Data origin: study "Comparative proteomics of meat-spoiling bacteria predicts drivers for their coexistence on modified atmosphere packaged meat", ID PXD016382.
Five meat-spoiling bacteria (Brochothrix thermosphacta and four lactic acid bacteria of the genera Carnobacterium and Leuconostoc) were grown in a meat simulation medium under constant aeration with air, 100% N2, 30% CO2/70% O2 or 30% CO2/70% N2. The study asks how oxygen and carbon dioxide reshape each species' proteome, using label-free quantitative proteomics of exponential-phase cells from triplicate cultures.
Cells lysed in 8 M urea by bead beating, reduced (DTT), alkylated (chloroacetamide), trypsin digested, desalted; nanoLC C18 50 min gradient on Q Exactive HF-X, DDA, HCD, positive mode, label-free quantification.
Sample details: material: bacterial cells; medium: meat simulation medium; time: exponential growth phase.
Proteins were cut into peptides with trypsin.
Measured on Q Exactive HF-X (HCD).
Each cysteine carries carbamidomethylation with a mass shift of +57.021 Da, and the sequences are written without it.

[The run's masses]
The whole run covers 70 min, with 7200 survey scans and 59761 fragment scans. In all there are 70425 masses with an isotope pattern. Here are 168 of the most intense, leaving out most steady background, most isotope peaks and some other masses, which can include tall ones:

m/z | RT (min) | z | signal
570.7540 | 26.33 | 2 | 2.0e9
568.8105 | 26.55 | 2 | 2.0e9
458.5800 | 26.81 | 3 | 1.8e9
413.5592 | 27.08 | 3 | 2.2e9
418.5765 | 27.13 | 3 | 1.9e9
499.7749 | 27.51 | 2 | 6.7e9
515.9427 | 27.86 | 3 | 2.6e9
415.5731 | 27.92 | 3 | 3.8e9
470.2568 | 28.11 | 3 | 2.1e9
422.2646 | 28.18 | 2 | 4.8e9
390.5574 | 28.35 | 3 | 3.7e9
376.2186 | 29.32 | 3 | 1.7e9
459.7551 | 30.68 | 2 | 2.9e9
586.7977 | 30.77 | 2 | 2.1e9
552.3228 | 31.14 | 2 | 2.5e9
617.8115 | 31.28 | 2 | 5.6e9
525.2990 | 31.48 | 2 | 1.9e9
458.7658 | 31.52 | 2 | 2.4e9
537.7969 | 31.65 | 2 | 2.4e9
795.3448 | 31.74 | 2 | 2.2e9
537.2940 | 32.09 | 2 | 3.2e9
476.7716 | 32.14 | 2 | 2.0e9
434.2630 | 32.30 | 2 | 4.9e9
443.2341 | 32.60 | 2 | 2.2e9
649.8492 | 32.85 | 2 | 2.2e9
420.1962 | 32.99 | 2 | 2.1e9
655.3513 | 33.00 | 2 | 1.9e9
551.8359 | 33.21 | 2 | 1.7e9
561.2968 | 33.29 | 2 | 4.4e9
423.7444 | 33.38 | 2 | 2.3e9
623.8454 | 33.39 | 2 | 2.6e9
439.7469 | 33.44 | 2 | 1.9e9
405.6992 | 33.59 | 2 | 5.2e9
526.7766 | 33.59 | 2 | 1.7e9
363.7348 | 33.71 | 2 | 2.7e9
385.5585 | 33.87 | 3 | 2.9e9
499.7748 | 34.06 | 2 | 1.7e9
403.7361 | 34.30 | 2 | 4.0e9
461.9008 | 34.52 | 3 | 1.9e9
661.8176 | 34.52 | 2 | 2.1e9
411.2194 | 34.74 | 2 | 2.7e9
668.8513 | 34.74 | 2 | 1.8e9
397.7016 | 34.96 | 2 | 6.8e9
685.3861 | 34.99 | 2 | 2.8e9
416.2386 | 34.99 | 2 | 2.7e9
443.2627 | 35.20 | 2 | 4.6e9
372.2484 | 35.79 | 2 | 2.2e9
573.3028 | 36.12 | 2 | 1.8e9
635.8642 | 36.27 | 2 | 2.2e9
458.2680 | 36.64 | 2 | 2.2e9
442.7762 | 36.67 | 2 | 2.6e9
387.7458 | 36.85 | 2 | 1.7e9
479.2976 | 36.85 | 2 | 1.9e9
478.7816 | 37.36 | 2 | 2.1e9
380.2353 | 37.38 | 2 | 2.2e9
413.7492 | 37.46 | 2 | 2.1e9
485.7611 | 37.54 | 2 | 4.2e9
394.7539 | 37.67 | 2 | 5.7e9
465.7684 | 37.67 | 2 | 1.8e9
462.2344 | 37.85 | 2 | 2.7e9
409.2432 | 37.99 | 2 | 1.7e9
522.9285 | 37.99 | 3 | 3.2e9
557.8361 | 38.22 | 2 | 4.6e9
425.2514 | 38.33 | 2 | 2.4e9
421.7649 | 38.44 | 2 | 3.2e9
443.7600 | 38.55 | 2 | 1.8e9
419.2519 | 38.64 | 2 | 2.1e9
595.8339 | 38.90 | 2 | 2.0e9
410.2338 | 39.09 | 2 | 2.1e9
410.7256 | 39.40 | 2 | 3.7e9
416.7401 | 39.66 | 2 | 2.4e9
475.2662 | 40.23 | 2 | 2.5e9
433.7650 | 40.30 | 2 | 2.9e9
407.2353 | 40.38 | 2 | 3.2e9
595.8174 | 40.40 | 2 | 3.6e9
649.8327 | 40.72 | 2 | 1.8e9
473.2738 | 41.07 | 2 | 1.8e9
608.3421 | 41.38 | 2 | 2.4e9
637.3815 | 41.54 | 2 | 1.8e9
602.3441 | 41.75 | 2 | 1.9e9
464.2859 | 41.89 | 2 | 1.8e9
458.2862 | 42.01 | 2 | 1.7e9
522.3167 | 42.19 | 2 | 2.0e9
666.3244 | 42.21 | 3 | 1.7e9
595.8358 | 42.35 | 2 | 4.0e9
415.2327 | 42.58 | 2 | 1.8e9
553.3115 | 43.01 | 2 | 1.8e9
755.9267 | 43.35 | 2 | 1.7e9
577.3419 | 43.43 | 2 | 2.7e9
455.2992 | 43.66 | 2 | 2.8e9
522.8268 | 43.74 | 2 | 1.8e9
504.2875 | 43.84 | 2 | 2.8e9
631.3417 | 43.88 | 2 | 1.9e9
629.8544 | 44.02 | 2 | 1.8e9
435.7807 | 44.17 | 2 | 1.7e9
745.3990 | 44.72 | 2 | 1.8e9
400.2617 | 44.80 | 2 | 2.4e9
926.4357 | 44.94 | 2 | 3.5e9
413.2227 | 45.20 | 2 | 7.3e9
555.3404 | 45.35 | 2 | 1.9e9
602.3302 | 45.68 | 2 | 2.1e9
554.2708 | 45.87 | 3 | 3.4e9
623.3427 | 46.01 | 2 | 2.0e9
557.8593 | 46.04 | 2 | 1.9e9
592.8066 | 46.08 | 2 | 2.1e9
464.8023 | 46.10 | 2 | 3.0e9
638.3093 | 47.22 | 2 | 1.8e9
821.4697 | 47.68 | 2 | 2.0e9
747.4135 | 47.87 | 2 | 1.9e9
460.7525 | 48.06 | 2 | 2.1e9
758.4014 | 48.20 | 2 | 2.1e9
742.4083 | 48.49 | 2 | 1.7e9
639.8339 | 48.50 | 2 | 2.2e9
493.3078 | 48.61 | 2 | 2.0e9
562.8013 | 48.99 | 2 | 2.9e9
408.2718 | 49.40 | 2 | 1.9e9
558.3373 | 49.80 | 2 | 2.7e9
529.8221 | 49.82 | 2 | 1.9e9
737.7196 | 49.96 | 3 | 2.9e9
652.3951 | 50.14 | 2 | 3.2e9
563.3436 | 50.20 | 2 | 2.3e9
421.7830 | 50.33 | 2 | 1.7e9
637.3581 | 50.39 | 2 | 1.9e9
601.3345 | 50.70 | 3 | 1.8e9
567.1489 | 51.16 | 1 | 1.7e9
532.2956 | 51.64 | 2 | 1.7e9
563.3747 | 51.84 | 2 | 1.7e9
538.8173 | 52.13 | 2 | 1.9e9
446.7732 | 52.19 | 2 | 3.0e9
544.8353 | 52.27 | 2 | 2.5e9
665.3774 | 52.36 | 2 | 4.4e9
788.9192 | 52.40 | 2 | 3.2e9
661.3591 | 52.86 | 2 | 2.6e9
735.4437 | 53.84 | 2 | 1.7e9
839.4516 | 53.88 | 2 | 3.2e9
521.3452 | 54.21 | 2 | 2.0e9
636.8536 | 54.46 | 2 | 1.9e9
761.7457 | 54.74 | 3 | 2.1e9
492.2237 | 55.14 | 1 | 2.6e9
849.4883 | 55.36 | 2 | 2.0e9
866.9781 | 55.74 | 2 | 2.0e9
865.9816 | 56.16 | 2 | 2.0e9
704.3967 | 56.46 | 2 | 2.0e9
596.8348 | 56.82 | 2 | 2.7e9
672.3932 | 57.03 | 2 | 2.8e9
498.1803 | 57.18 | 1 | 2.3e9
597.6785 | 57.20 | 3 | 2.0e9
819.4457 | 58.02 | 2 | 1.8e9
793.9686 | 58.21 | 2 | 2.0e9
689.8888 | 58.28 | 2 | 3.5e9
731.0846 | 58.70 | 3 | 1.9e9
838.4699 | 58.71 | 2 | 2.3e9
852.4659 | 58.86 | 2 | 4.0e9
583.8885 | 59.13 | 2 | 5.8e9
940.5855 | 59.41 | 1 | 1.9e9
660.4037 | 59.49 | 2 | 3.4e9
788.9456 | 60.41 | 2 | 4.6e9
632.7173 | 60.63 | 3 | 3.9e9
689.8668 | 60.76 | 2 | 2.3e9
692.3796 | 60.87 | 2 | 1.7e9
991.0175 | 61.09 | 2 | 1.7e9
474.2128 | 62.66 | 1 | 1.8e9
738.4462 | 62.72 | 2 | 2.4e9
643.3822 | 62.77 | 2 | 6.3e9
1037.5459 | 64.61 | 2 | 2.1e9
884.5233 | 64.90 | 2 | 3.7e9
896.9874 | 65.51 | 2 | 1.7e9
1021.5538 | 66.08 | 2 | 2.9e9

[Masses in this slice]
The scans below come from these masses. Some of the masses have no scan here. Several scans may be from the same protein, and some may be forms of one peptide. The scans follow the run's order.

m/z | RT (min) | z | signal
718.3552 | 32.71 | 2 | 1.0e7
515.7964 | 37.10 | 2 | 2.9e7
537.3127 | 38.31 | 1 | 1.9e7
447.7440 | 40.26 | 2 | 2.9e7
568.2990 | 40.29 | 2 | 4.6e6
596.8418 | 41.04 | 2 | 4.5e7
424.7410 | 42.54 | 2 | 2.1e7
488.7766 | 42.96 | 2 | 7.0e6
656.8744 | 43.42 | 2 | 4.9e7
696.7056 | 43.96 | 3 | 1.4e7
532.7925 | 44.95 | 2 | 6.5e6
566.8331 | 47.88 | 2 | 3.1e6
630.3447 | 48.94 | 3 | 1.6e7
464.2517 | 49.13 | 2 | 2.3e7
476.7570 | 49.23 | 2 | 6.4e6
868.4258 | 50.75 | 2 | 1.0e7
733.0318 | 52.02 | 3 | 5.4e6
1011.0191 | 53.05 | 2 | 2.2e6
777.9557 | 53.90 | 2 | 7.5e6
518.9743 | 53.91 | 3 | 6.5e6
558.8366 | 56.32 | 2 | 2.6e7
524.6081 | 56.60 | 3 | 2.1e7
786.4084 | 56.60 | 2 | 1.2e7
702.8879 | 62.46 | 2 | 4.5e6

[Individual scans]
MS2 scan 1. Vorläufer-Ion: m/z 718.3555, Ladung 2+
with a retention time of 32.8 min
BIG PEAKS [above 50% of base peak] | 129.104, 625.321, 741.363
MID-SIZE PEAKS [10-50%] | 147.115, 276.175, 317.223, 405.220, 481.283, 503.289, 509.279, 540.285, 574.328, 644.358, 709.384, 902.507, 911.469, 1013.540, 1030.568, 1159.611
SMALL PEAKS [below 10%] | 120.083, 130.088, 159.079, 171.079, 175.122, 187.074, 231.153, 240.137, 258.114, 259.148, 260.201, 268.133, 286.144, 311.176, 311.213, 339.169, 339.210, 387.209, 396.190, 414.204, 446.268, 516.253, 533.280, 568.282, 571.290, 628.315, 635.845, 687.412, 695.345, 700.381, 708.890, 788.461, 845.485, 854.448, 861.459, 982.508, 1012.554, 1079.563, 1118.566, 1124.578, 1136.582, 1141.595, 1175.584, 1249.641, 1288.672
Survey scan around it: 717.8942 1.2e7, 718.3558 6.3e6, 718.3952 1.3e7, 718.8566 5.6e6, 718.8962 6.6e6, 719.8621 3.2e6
Suggested sequence: unassigned

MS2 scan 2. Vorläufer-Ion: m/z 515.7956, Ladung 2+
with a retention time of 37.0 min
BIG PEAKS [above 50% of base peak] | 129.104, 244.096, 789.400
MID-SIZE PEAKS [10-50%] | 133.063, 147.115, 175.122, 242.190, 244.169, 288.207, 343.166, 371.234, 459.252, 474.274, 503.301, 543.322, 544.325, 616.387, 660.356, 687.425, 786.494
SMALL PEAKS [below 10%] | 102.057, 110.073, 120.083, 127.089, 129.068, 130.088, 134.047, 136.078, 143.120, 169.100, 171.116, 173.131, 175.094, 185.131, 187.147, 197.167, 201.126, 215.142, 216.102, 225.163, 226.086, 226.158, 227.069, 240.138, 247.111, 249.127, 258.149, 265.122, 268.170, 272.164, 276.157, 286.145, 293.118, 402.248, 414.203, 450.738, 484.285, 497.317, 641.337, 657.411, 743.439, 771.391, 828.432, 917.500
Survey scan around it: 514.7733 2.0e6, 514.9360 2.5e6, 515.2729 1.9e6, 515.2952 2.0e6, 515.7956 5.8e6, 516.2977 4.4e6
Suggested sequence: LKEWGELR
ID confidence: almost certain
Other possibilities: none close
Fragment matches: imm E 102.057 | y1 175.122 | b2-NH3 225.163 | b2 242.190 | y2 288.207 | b3 371.234 | y7-NH3++ 450.738 | y7++ 459.252 | y4 474.274 | y5 660.356 | y6-H2O 771.391 | y6 789.400 | y7 917.500
Probable second peptide in the scan: DQVAITAGVR, 2+, precursor 515.29. Ions: b2 244.096 | b3 343.166 | b4 414.203 | y5 503.301 | y6 616.387 | y7 687.425 | y8 786.494

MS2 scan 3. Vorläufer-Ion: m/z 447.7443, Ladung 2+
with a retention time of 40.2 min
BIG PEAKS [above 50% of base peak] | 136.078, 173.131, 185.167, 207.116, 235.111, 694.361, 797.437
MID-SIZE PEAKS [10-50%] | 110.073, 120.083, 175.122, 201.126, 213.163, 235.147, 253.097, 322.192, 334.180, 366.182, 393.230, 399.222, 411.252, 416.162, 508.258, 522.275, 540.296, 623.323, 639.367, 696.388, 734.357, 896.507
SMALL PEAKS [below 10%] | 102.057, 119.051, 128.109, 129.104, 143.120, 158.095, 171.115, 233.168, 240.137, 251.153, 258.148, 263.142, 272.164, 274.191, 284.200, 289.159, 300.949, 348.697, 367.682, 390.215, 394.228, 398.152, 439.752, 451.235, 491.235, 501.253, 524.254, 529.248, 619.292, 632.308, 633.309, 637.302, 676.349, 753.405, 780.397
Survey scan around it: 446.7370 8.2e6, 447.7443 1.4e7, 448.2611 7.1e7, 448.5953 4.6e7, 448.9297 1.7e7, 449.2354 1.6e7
Suggested sequence: SIATAFER
ID confidence: almost certain
Other possibilities: none close
Fragment matches: imm E 102.057 | imm F 120.083 | y1-NH3 158.095 | a2 173.131 | y1 175.122 | b2 201.126 | b3 272.164 | y3 451.235 | y4 522.275 | y5 623.323 | y6-H2O 676.349 | y6 694.361
Probable second peptide in the scan: LVAYVTGVEHVR, 3+, precursor 448.26. Ions: b2 213.163 | y2 274.191 | b3 284.200 | y3 411.252 | y4 540.296 | y5 639.367 | y6 696.388 | y7 797.437 | y8 896.507

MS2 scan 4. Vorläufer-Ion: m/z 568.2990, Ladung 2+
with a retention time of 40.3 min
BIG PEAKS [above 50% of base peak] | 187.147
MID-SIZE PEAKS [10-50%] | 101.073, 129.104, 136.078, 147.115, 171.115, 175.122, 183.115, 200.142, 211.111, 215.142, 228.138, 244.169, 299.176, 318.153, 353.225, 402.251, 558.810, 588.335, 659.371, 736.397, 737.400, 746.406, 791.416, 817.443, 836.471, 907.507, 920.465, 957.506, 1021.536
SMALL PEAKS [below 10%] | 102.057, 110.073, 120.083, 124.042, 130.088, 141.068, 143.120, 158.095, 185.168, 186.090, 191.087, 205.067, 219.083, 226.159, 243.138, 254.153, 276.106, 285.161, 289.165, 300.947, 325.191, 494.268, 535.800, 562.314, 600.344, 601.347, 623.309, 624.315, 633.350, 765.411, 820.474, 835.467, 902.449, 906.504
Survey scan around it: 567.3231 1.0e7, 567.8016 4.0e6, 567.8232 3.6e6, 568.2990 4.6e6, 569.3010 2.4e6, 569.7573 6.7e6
Suggested sequence: IGM[+15.9949]ASAWINR via the M+1 peak
ID confidence: almost certain
Other possibilities: none close
Fragment matches: a2 143.120 | y1-NH3 158.095 | b2 171.115 | y1 175.122 | b3-CH4SO 254.153 | y2 289.165 | b3 318.153 | b4-CH4SO 325.191 | y3 402.251 | p-CH4SO++ 535.800 | y4 588.335 | y5 659.371 | y6 746.406 | y7 817.443 | y9-CH4SO 957.506

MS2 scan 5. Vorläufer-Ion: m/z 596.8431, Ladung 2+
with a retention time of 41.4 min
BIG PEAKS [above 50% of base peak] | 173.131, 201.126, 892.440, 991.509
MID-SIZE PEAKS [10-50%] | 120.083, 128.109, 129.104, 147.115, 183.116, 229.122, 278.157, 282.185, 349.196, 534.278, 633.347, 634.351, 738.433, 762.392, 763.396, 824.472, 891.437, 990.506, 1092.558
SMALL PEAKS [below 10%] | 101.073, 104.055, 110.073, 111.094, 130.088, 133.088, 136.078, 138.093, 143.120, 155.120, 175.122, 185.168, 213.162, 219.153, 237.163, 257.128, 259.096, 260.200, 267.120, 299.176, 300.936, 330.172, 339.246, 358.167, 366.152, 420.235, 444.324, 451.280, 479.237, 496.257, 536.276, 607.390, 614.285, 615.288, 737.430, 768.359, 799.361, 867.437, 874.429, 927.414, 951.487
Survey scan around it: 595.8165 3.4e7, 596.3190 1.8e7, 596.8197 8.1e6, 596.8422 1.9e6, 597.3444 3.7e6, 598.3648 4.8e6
Suggested sequence: none found

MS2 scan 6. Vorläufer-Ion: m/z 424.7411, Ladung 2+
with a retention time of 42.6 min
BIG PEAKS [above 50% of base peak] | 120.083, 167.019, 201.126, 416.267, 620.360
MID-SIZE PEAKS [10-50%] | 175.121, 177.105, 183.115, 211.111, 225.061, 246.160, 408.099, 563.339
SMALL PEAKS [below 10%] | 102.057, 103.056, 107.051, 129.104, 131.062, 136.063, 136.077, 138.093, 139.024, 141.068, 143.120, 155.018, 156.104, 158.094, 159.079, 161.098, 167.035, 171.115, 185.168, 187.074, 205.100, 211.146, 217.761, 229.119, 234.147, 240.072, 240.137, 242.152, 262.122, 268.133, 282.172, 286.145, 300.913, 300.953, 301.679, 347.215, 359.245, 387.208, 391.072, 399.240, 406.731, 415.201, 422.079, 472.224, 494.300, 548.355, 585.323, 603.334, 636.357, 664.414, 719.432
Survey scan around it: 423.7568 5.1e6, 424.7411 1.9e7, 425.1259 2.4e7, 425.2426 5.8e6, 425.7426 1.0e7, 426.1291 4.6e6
Suggested sequence: EVGFGLAR
ID confidence: almost certain
Other possibilities: none close
Fragment matches: a1 102.057 | imm F 120.083 | internal GL-CO 143.120 | y1-NH3 158.094 | internal GL 171.115 | y1 175.121 | internal GF-CO 177.105 | a2 201.126 | internal GF 205.100 | b2-H2O 211.111 | b2 229.119 | internal GLA 242.152 | y2 246.160 | internal GFG 262.122 | b3-H2O 268.133 | y5++ 282.172 | b3 286.145 | y3 359.245 | y4-NH3 399.240 | b4-H2O 415.201 | y4 416.267 | b5-H2O 472.224 | y5 563.339 | y6-NH3 603.334 | y6 620.360 | y7 719.432

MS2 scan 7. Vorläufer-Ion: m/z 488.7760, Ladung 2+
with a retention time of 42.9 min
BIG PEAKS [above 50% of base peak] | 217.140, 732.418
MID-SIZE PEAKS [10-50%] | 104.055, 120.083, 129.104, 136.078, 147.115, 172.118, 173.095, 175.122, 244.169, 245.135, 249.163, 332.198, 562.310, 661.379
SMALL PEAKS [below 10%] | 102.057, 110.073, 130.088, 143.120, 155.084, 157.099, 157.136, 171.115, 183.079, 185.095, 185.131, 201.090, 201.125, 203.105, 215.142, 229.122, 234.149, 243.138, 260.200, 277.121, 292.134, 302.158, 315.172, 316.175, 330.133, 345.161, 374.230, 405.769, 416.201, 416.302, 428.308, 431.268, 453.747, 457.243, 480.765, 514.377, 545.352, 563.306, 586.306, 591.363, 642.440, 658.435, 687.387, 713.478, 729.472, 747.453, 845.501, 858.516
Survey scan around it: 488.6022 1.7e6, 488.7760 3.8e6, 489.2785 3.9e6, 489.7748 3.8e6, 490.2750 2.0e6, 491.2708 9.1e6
Suggested sequence: MIAVMVNAK
ID confidence: almost certain
Other possibilities: none close
Fragment matches: imm M 104.055 | y1-H2O 129.104 | y1-NH3 130.088 | internal AV-CO 143.120 | y1 147.115 | internal IA-CO 157.136 | internal AV 171.115 | internal IA 185.131 | y2-NH3 201.125 | a2 217.140 | b2 245.135 | internal AVM 302.158 | y3-NH3 315.172 | b3 316.175 | y3 332.198 | internal MVN 345.161 | internal MVNA 416.201 | y4 431.268 | y5 562.310 | y6 661.379 | y7 732.418 | y8 845.501

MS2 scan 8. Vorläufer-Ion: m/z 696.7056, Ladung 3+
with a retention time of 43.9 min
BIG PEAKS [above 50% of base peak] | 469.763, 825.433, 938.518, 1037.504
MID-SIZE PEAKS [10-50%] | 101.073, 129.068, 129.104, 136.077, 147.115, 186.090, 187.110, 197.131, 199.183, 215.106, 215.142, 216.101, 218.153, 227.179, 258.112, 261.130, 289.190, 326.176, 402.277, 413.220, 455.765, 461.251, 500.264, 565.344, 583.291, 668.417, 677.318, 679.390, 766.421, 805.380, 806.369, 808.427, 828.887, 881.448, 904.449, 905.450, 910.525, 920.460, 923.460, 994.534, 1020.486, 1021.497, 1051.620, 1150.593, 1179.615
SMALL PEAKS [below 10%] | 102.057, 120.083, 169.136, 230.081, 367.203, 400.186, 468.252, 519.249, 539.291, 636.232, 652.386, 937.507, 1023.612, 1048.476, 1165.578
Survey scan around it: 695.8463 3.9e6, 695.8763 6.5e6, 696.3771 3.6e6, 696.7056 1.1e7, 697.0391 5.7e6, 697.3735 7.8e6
Suggested sequence: TNQRPVELINDENYIAAK
ID confidence: almost certain
Other possibilities: none close
Fragment matches: imm Q 101.073 | imm E 102.057 | y1-H2O 129.104 | imm Y 136.077 | y1 147.115 | internal PV-CO 169.136 | internal PV 197.131 | internal LI-CO 199.183 | b2 216.101 | y2 218.153 | internal LI 227.179 | internal ND 230.081 | y3 289.190 | internal PVE 326.176 | y4 402.277 | b7++ 413.220 | b8-NH3++ 461.251 | b8++ 469.763 | b4 500.264 | y5 565.344 | y6 679.390 | y7 808.427 | b7 825.433 | y8-H2O 905.450 | a8 910.525 | y8 923.460 | b8 938.518 | y9-NH3 1020.486 | y9-NH3 isotope 1021.497 | y9 1037.504 | y10 1150.593
Probable second peptide in the scan: DVGQLDGGIATYGK, 2+, precursor 697.36. Ions: b2 215.106 | y3 367.203 | b4 400.186 | y4 468.252 | y5 539.291 | y8 766.421 | y9 881.448 | y10 994.534 | y12 1179.615

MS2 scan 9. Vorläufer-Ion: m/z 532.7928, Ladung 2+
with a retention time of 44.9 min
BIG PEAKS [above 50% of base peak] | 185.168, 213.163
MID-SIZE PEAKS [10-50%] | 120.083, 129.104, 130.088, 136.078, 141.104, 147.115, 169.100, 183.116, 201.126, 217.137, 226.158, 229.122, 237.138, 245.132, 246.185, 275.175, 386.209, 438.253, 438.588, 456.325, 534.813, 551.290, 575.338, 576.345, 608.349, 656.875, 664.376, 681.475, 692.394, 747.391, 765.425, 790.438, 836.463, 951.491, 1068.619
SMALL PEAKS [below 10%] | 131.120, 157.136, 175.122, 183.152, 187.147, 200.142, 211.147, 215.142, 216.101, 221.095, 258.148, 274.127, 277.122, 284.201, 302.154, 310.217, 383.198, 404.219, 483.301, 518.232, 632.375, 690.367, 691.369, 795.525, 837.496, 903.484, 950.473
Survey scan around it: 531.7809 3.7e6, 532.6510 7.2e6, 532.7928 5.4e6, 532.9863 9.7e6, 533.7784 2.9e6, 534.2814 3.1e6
Suggested sequence: IDATLFEQK
ID confidence: almost certain
Other possibilities: none close
Fragment matches: imm F 120.083 | y1-H2O 129.104 | y1-NH3 130.088 | y1 147.115 | a2 201.126 | b2 229.122 | y2-NH3 258.148 | y2 275.175 | b4-H2O 383.198 | y3-H2O 386.209 | y3 404.219 | y4 551.290 | y5 664.376 | y6 765.425 | y7 836.463 | y8 951.491
Probable second peptide in the scan: VLAPFGTDNPKPLVK, 3+, precursor 532.65. Ions: b2 213.163 | y2 246.185 | b3 284.201 | y4 456.325 | y6 681.475 | y7 795.525 | y10 1068.619

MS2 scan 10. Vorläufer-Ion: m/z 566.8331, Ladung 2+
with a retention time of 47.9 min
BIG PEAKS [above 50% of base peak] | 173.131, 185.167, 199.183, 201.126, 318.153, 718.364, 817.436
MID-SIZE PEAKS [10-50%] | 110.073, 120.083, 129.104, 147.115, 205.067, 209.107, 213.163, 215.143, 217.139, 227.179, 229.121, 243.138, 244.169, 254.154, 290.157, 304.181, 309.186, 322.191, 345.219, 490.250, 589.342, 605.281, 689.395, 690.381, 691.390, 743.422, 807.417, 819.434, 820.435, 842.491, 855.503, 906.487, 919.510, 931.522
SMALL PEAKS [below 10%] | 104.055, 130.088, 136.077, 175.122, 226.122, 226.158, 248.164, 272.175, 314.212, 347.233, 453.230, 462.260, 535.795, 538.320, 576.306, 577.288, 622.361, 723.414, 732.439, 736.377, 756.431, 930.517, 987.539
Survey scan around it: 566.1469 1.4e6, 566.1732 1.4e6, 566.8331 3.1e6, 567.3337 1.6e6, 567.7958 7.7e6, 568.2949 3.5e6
Suggested sequence: LLVAM[+15.9949]PFPTK
ID confidence: almost certain
Other possibilities: none close
Fragment matches: imm M 104.055 | imm F 120.083 | y1-H2O 129.104 | y1-NH3 130.088 | y1 147.115 | a2 199.183 | b2 227.179 | y2 248.164 | y3 345.219 | y5 589.342 | y6-H2O 718.364 | y6 736.377 | y7-CH4SO 743.422 | y7 807.417 | y8-CH4SO 842.491 | y8 906.487
Probable second peptide in the scan: M[+15.9949]GLVLDMSPR, 2+, precursor 567.80. Ions: y1 175.122 | b2 205.067 | y2 272.175 | b3 318.153 | y4 490.250 | y5 605.281 | y7 817.436 | y8 930.517 | y9 987.539

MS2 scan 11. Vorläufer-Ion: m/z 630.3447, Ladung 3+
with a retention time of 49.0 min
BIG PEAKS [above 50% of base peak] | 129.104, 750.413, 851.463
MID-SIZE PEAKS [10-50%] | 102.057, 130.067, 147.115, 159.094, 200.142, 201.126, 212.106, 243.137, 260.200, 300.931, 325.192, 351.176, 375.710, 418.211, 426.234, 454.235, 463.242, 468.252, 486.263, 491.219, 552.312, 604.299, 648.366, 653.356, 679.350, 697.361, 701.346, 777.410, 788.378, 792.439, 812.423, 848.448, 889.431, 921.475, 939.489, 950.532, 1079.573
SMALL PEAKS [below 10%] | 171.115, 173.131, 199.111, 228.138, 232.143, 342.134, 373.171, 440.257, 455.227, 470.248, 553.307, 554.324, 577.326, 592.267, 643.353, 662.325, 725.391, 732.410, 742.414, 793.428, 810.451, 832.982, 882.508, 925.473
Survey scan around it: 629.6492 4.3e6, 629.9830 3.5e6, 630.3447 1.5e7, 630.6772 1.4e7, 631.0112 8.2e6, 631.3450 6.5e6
Suggested sequence: EDKIPNLEVTPTYEIK
ID confidence: almost certain
Other possibilities: none close
Fragment matches: a1 102.057 | y1-H2O 129.104 | y1 147.115 | internal TP-CO 171.115 | internal VT-CO 173.131 | internal TP 199.111 | internal NL-CO 200.142 | internal VT 201.126 | internal PN 212.106 | internal NL 228.138 | internal LE 243.137 | y2 260.200 | internal IPN 325.192 | y6++ 375.710 | y7++ 426.234 | internal PNLE 454.235 | b4-H2O 468.252 | b8++ 470.248 | b4 486.263 | internal PTYE 491.219 | y4 552.312 | internal PNLEV 553.307 | y5 653.356 | b6-H2O 679.350 | b6 697.361 | y6-H2O 732.410 | y6 750.413 | b7-H2O 792.439 | b7 810.451 | y7 851.463 | b8-H2O 921.475 | b8 939.489 | y8 950.532 | y9 1079.573
Probable second peptide in the scan: ANKTDLVNSVAEATELSK, 3+, precursor 630.67. Ions: y5 577.326 | b6 643.353 | y6 648.366 | b7 742.414 | y7 777.410 | y8 848.448

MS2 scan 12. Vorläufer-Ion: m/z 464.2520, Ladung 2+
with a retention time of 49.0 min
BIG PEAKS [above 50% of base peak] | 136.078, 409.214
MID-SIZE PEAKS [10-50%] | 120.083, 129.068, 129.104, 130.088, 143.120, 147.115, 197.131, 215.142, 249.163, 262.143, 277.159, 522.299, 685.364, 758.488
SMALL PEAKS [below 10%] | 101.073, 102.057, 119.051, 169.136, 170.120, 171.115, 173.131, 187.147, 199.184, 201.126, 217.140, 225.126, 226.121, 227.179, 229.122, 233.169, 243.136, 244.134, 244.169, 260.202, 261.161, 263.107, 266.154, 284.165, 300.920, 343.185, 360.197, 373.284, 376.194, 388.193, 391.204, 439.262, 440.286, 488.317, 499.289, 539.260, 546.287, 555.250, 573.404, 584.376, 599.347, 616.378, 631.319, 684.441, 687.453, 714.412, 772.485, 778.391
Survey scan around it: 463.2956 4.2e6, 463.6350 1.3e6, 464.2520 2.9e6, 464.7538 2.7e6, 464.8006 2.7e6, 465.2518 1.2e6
Suggested sequence: EIYLFDK
ID confidence: almost certain
Other possibilities: none close
Fragment matches: a1 102.057 | imm F 120.083 | y1-H2O 129.104 | y1-NH3 130.088 | imm Y 136.078 | y1 147.115 | a2 215.142 | b2-H2O 225.126 | internal LF-CO 233.169 | b2 243.136 | y2-H2O 244.134 | internal IY-CO 249.163 | internal LF 261.161 | y2 262.143 | internal FD 263.107 | internal IY 277.159 | y5++ 343.185 | internal LFD 376.194 | b3-H2O 388.193 | y3-H2O 391.204 | y3 409.214 | y4 522.299 | internal YLFD 539.260 | y5 685.364

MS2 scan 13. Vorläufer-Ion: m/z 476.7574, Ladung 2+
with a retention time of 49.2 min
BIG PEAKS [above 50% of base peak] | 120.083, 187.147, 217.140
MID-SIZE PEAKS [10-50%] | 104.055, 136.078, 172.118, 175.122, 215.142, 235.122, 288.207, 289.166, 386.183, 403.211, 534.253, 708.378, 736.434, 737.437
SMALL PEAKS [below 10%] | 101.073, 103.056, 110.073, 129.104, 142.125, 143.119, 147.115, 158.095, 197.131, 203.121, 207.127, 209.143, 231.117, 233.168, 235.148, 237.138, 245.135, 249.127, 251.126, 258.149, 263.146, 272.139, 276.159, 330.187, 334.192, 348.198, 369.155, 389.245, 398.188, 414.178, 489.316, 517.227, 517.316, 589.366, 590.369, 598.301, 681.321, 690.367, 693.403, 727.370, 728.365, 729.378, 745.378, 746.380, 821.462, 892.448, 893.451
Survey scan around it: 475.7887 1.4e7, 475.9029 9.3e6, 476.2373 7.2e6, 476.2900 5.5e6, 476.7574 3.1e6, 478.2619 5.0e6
Suggested sequence: MIGTFDLR
ID confidence: highly likely
Other possibilities: none close
Fragment matches: imm M 104.055 | imm F 120.083 | y1-NH3 158.095 | y1 175.122 | a2 217.140 | b2 245.135 | y2 288.207 | b4 403.211 | y6-H2O 690.367 | y6 708.378 | y7 821.462
Probable second peptide in the scan: YPHVTFFMNGGR, 3+, precursor 475.90. Ions: y3 289.166 | b3 398.188 | y5 534.253 | y6 681.321 | b6 745.378 | b7 892.448

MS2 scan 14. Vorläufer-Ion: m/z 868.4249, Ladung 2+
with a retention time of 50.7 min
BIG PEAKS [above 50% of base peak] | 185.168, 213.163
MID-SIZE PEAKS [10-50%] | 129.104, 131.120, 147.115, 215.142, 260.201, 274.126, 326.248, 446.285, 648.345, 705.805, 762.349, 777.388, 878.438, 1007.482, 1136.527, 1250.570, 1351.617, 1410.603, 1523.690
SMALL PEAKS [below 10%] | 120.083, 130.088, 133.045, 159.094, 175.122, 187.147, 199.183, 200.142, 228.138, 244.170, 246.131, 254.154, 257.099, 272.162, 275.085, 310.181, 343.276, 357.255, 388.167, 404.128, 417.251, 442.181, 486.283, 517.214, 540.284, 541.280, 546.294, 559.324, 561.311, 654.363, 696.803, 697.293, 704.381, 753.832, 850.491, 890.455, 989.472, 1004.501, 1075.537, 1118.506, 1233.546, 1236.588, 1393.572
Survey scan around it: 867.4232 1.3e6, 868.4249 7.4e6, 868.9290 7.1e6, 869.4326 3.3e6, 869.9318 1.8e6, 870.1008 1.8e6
Suggested sequence: VILCNEETESDWLK
ID confidence: almost certain
Other possibilities: none close
Fragment matches: y1-H2O 129.104 | y1-NH3 130.088 | imm C(cam) 133.045 | y1 147.115 | imm W 159.094 | a2 185.168 | b2 213.163 | internal LC-CO 246.131 | y2 260.201 | internal LC 274.126 | internal CN 275.085 | b3 326.248 | internal CNE 404.128 | y3 446.285 | b4 486.283 | internal LCNE 517.214 | y4 561.311 | y5 648.345 | y11-H2O++ 696.803 | y11-NH3++ 697.293 | y11++ 705.805 | y12-NH3++ 753.832 | y12++ 762.349 | y6 777.388 | y7 878.438 | y8-H2O 989.472 | y8 1007.482 | y9-H2O 1118.506 | y9 1136.527 | y10-NH3 1233.546 | y10 1250.570 | y11-NH3 1393.572 | y11 1410.603 | y12 1523.690

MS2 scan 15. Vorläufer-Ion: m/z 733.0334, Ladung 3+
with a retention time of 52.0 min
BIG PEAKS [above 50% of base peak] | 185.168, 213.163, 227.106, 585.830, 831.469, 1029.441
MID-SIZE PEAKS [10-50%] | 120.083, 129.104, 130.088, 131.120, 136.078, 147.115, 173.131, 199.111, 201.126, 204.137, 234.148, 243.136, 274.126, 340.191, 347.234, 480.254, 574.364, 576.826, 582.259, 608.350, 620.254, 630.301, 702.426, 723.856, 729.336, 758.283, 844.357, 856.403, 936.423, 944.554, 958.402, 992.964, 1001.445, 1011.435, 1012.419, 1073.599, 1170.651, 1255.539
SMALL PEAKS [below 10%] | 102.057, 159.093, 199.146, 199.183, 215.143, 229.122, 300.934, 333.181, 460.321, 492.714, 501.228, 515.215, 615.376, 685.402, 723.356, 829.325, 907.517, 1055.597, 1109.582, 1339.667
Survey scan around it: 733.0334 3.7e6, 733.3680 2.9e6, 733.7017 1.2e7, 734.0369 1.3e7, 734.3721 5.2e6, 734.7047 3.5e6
Against scan 14, this peptide measures about 461.24 Da heavier. Recurring here: that scan's b2 and y1. Moved by the same mass, divided by the ion's charge: that scan's y3 to 907.517 (y7 here), y5 to 1109.582 (y9 here), y7 to 1339.667 (y11 here), y11++ to 936.423 (y15++ here), y12++ to 992.964 (y16++ here).
Suggested sequence: VILCNEETESDWLKFEGK
ID confidence: almost certain
Other possibilities: none close
Fragment matches: imm E 102.057 | imm F 120.083 | y1-H2O 129.104 | y1-NH3 130.088 | y1 147.115 | imm W 159.093 | a2 185.168 | y2 204.137 | b2 213.163 | y3 333.181 | y4 480.254 | y5 608.350 | y14++ 856.403 | y7 907.517 | y15++ 936.423 | y16++ 992.964 | y9 1109.582 | y11 1339.667
Probable second peptide in the scan: SIEDHFDNAPELEQNLLSK, 3+, precursor 733.70. Ions: b2 201.126 | y2 234.148 | y3 347.234 | y4 460.321 | y5 574.364 | b5 582.259 | y6 702.426 | y7 831.469 | b7 844.357 | y8 944.554 | b8 958.402 | b9 1029.441 | y9 1073.599 | y10 1170.651 | b11 1255.539

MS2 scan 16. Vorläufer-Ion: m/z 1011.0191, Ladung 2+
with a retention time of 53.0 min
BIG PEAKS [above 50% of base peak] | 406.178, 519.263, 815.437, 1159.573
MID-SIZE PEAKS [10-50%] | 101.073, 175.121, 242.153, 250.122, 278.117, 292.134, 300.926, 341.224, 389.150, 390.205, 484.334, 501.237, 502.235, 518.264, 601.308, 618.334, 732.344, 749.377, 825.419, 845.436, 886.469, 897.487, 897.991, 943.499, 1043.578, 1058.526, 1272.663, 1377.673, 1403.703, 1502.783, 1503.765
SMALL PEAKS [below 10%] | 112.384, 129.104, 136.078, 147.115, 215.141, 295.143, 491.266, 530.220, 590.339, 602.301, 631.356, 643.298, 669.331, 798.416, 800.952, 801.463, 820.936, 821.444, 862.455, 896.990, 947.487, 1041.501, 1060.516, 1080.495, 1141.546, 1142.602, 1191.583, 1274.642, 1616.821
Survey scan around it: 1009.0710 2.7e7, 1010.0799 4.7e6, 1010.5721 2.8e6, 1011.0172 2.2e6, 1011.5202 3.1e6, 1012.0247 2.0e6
Suggested sequence: NYQLVMLTN[+0.9840]GAPSLQNEK
ID confidence: almost certain
Other possibilities: none close
Fragment matches: imm Q 101.073 | y1-H2O 129.104 | imm Y 136.078 | y1 147.115 | internal LT 215.141 | internal QL 242.153 | a2 250.122 | b2 278.117 | internal YQ 292.134 | internal QLV 341.224 | b3-NH3 389.150 | y3 390.205 | b3 406.178 | a4 491.266 | y4-NH3 501.237 | b4-NH3 502.235 | y4 518.264 | b4 519.263 | a5 590.339 | b5-NH3 601.308 | b5 618.334 | y5 631.356 | internal PSLQNE 669.331 | b6-NH3 732.344 | b6 749.377 | y7-NH3 798.416 | y7 815.437 | b7-NH3 845.436 | b7 862.455 | y8 886.469 | y9 943.499 | y10-NH3 1041.501 | y10 1058.526 | y11 1159.573 | y12 1272.663 | y13 1403.703 | y14 1502.783 | b14 1503.765

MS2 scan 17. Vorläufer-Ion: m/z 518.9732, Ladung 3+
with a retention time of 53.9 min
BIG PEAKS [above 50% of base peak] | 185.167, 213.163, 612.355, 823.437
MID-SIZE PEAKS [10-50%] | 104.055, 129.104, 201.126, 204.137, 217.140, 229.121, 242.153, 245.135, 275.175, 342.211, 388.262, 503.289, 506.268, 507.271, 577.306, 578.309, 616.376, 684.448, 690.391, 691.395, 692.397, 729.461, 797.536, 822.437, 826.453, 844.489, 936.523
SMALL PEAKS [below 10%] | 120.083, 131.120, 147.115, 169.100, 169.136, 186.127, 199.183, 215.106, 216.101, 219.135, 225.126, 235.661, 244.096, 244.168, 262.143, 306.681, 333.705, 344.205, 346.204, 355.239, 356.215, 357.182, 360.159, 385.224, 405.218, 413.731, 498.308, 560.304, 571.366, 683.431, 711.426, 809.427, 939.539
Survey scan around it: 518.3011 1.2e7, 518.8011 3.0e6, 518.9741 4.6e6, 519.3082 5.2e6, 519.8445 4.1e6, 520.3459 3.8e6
Suggested sequence: LRDINVDIIDLAGK
ID confidence: almost certain
Other possibilities: none close
Fragment matches: y1-H2O 129.104 | y1 147.115 | y2-H2O 186.127 | y2 204.137 | y3 275.175 | b5++ 306.681 | b6++ 356.215 | internal DLAG 357.182 | b3 385.224 | y4 388.262 | b7-NH3++ 405.218 | b7++ 413.731 | b4 498.308 | y5 503.289 | b5 612.355 | y6 616.376 | a6 683.431 | b6 711.426 | y7 729.461 | b7-NH3 809.427 | b7 826.453 | y8 844.489 | b8 939.539
Probable second peptide in the scan: IQILSPLVR, 2+, precursor 519.84. Ions: b2 242.153 | b3 355.239 | y5 571.366 | y6 684.448 | y7 797.536

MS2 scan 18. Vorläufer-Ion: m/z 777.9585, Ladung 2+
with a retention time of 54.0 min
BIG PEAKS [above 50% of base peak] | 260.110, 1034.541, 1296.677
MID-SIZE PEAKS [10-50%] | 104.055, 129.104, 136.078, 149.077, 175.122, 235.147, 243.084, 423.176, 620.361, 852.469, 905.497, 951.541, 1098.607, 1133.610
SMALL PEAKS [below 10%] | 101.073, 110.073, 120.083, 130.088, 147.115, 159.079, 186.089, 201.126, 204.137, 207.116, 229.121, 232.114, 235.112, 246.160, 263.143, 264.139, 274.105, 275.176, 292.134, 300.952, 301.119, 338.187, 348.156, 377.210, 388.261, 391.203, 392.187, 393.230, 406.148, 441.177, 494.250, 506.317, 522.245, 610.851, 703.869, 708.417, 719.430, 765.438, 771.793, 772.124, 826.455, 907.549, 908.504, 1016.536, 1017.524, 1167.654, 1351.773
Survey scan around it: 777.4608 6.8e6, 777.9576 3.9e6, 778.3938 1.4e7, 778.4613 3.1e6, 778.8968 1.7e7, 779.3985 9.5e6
Same neutral mass as scan 17, at another charge and at about the same time. Shared peaks include scan 17's b7, y1, y2, y3 and y4.
Suggested sequence: LRDINVDIIDLAGK
ID confidence: highly likely
Other possibilities: none close
Fragment matches: y1-H2O 129.104 | y1-NH3 130.088 | y1 147.115 | y2 204.137 | y3 275.176 | y4 388.261 | b7 826.455 | b10 1167.654 | b12 1351.773
Probable second peptide in the scan: SADGQFVSGGSILYR, 2+, precursor 778.90. Ions: b2 159.079 | y1 175.122 | b3 274.105 | y2 338.187 | y6 708.417 | y7 765.438 | y8 852.469 | y9 951.541 | y10 1098.607

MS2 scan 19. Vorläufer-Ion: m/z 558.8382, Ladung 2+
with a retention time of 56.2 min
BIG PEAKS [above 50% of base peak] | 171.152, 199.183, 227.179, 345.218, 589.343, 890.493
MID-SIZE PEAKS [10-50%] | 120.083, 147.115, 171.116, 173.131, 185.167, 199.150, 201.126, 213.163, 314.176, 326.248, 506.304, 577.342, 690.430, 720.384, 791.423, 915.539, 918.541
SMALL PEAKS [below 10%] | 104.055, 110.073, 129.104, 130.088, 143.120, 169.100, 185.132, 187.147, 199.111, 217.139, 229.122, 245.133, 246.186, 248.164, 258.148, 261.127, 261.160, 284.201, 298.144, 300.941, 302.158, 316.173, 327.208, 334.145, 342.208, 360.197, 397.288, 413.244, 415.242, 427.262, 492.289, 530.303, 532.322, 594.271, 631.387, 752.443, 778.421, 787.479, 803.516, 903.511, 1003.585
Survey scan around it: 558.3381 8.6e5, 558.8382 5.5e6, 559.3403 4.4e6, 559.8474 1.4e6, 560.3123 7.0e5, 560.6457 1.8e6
Compared with scan 10, the neutral mass is about 15.99 Da lighter. Recurring here: that scan's b2, y1, y2, y3 and y5. Moved by the same mass: scan 10's y6 to 720.384, y7 to 791.423, y8 to 890.493.
Suggested sequence: LLVAMPFPTK
ID confidence: almost certain
Other possibilities: none close
Fragment matches: imm M 104.055 | imm F 120.083 | y1-H2O 129.104 | y1-NH3 130.088 | internal VA-CO 143.120 | y1 147.115 | internal VA 171.116 | internal LV-CO 185.167 | internal PT 199.111 | a2 199.183 | internal LV 213.163 | b2 227.179 | internal PF 245.133 | y2 248.164 | internal LVA 284.201 | internal VAM 302.158 | b3 326.248 | y3-H2O 327.208 | y3 345.218 | b4 397.288 | internal LVAM 415.242 | y4 492.289 | y5 589.343 | y6 720.384 | y7 791.423 | y8 890.493 | y9 1003.585
Probable second peptide in the scan: VVDLLAPYVK, 2+, precursor 558.85. Ions: y2 246.186 | b3 314.176 | b4 427.262 | y4 506.304 | y5 577.342 | y6 690.430 | y7 803.516 | y8 918.541

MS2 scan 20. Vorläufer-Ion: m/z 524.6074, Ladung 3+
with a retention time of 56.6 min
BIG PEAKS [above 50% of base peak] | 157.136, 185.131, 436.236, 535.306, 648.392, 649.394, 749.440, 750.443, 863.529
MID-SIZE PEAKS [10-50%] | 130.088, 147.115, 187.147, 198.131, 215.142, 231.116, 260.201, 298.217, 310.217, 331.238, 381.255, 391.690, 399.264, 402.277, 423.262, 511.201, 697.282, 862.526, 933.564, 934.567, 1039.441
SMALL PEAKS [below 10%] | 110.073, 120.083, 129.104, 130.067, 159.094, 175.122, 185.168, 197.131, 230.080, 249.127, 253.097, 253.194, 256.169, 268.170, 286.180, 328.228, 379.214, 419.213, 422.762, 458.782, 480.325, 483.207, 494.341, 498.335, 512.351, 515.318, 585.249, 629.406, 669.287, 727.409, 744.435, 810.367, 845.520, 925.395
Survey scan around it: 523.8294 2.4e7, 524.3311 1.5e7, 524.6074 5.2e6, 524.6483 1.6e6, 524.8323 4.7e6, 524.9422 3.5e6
Suggested sequence: EFDHWLDNIAAIK
ID confidence: almost certain
Other possibilities: none close
Fragment matches: imm H 110.073 | imm F 120.083 | y1-H2O 129.104 | y1-NH3 130.088 | y1 147.115 | imm W 159.094 | a2 249.127 | y2 260.201 | y3 331.238 | y4 402.277 | y5-NH3 498.335 | b4-H2O 511.201 | y6 629.406 | b5-H2O 697.282 | y7-NH3 727.409 | y7 744.435 | b6-H2O 810.367 | b7-H2O 925.395 | b8-H2O 1039.441
Probable second peptide in the scan: LALTLVGGFR, 2+, precursor 523.83. Ions: y1 175.122 | b2 185.131 | b3 298.217 | y3 379.214 | b4 399.264 | y4 436.236 | b5 512.351 | y5 535.306 | y6 648.392 | y7 749.440 | y8 862.526 | y9 933.564

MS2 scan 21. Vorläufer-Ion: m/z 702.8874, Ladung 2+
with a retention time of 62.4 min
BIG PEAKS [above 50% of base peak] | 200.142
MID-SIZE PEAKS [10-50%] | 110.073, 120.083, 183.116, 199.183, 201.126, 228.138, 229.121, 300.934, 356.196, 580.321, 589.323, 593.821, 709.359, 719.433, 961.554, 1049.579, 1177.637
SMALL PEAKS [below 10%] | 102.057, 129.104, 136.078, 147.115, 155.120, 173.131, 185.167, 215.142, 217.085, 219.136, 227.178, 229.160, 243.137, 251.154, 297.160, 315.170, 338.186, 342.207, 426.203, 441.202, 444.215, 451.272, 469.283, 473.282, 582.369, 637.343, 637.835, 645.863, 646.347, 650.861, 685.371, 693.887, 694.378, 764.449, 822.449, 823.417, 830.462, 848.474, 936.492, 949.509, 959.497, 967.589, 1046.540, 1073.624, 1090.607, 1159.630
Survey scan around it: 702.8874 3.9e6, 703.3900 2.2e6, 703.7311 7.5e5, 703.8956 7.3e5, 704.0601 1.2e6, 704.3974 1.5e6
Suggested sequence: NLSELEHLLHSI
ID confidence: almost certain
Other possibilities: none close
Fragment matches: imm E 102.057 | imm H 110.073 | internal LL-CO 199.183 | a2 200.142 | y2-H2O 201.126 | internal EL-CO 215.142 | internal SE 217.085 | y2 219.136 | internal LL 227.178 | b2 228.138 | internal EL 243.137 | internal HL 251.154 | b3-H2O 297.160 | b3 315.170 | y3-H2O 338.186 | y3 356.196 | b4-H2O 426.203 | b4 444.215 | y4-H2O 451.272 | y4 469.283 | y10-H2O++ 580.321 | y5 582.369 | y10++ 589.323 | b10++ 593.821 | b11++ 637.343 | y11++ 645.863 | p-H2O++ 693.887 | p-NH3++ 694.378 | y6 719.433 | y7-H2O 830.462 | y7 848.474 | b8 936.492 | y8 961.554 | b9 1049.579 | y9 1090.607 | y10-H2O 1159.630 | y10 1177.637

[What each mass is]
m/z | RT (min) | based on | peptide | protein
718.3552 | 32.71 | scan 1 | unassigned | -
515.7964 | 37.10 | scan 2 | LKEWGELR | fni
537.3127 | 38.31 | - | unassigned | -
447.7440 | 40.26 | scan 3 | SIATAFER | Phosphoserine phosphatase (A0A1D2JVZ4)
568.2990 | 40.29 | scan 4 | IGM[+15.9949]ASAWINR via the M+1 peak | Phosphoserine phosphatase (A0A1D2JVZ4)
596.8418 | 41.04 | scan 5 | unassigned | -
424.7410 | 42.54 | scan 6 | EVGFGLAR | fni
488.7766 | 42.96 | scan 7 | MIAVMVNAK | fni
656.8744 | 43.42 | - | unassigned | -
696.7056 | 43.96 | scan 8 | TNQRPVELINDENYIAAK | Uncharacterized protein (A0A1D2LG58)
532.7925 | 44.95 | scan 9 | IDATLFEQK | Phosphoserine phosphatase (A0A1D2JVZ4)
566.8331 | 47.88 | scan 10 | LLVAM[+15.9949]PFPTK | Uncharacterized protein (A0A1D2LG58)
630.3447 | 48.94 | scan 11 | EDKIPNLEVTPTYEIK | Phosphoserine phosphatase (A0A1D2JVZ4)
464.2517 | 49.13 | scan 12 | EIYLFDK | Uncharacterized protein (A0A1D2LG58)
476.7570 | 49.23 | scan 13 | MIGTFDLR | ynaD
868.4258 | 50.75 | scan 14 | VILCNEETESDWLK | Uncharacterized protein (A0A1D2LG58)
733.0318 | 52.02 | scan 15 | VILCNEETESDWLKFEGK | Uncharacterized protein (A0A1D2LG58)
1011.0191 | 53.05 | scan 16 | NYQLVMLTN[+0.9840]GAPSLQNEK | Phosphoserine phosphatase (A0A1D2JVZ4)
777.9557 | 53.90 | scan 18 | LRDINVDIIDLAGK | fni
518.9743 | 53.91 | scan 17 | LRDINVDIIDLAGK | fni
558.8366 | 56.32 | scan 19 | LLVAMPFPTK | Uncharacterized protein (A0A1D2LG58)
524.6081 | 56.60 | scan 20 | EFDHWLDNIAAIK | fni
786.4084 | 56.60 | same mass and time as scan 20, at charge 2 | EFDHWLDNIAAIK | fni
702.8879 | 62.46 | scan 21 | NLSELEHLLHSI | Phosphoserine phosphatase (A0A1D2JVZ4)

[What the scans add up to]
- Scans 2, 6, 7, 17, 18 and 20: 5 peptides of Isopentenyl-diphosphate delta-isomerase (fni, A0A291KEN9). These scans cover residues 168-180, 191-198, 204-217, 316-324 and 340-347 of its 359 residues.
- Scans 3, 4, 9, 11, 16 and 21: 6 peptides of Phosphoserine phosphatase (CNY62_07885, A0A1D2JVZ4). These scans cover residues 20-27, 38-46, 147-164 and 225-262 of its 262 residues.
- Scans 8, 10, 12, 14, 15 and 19: 5 peptides of Uncharacterized protein (BTBSAS_70123, A0A1D2LG58). These scans cover residues 29-46, 77-93 and 171-188 of its 218 residues.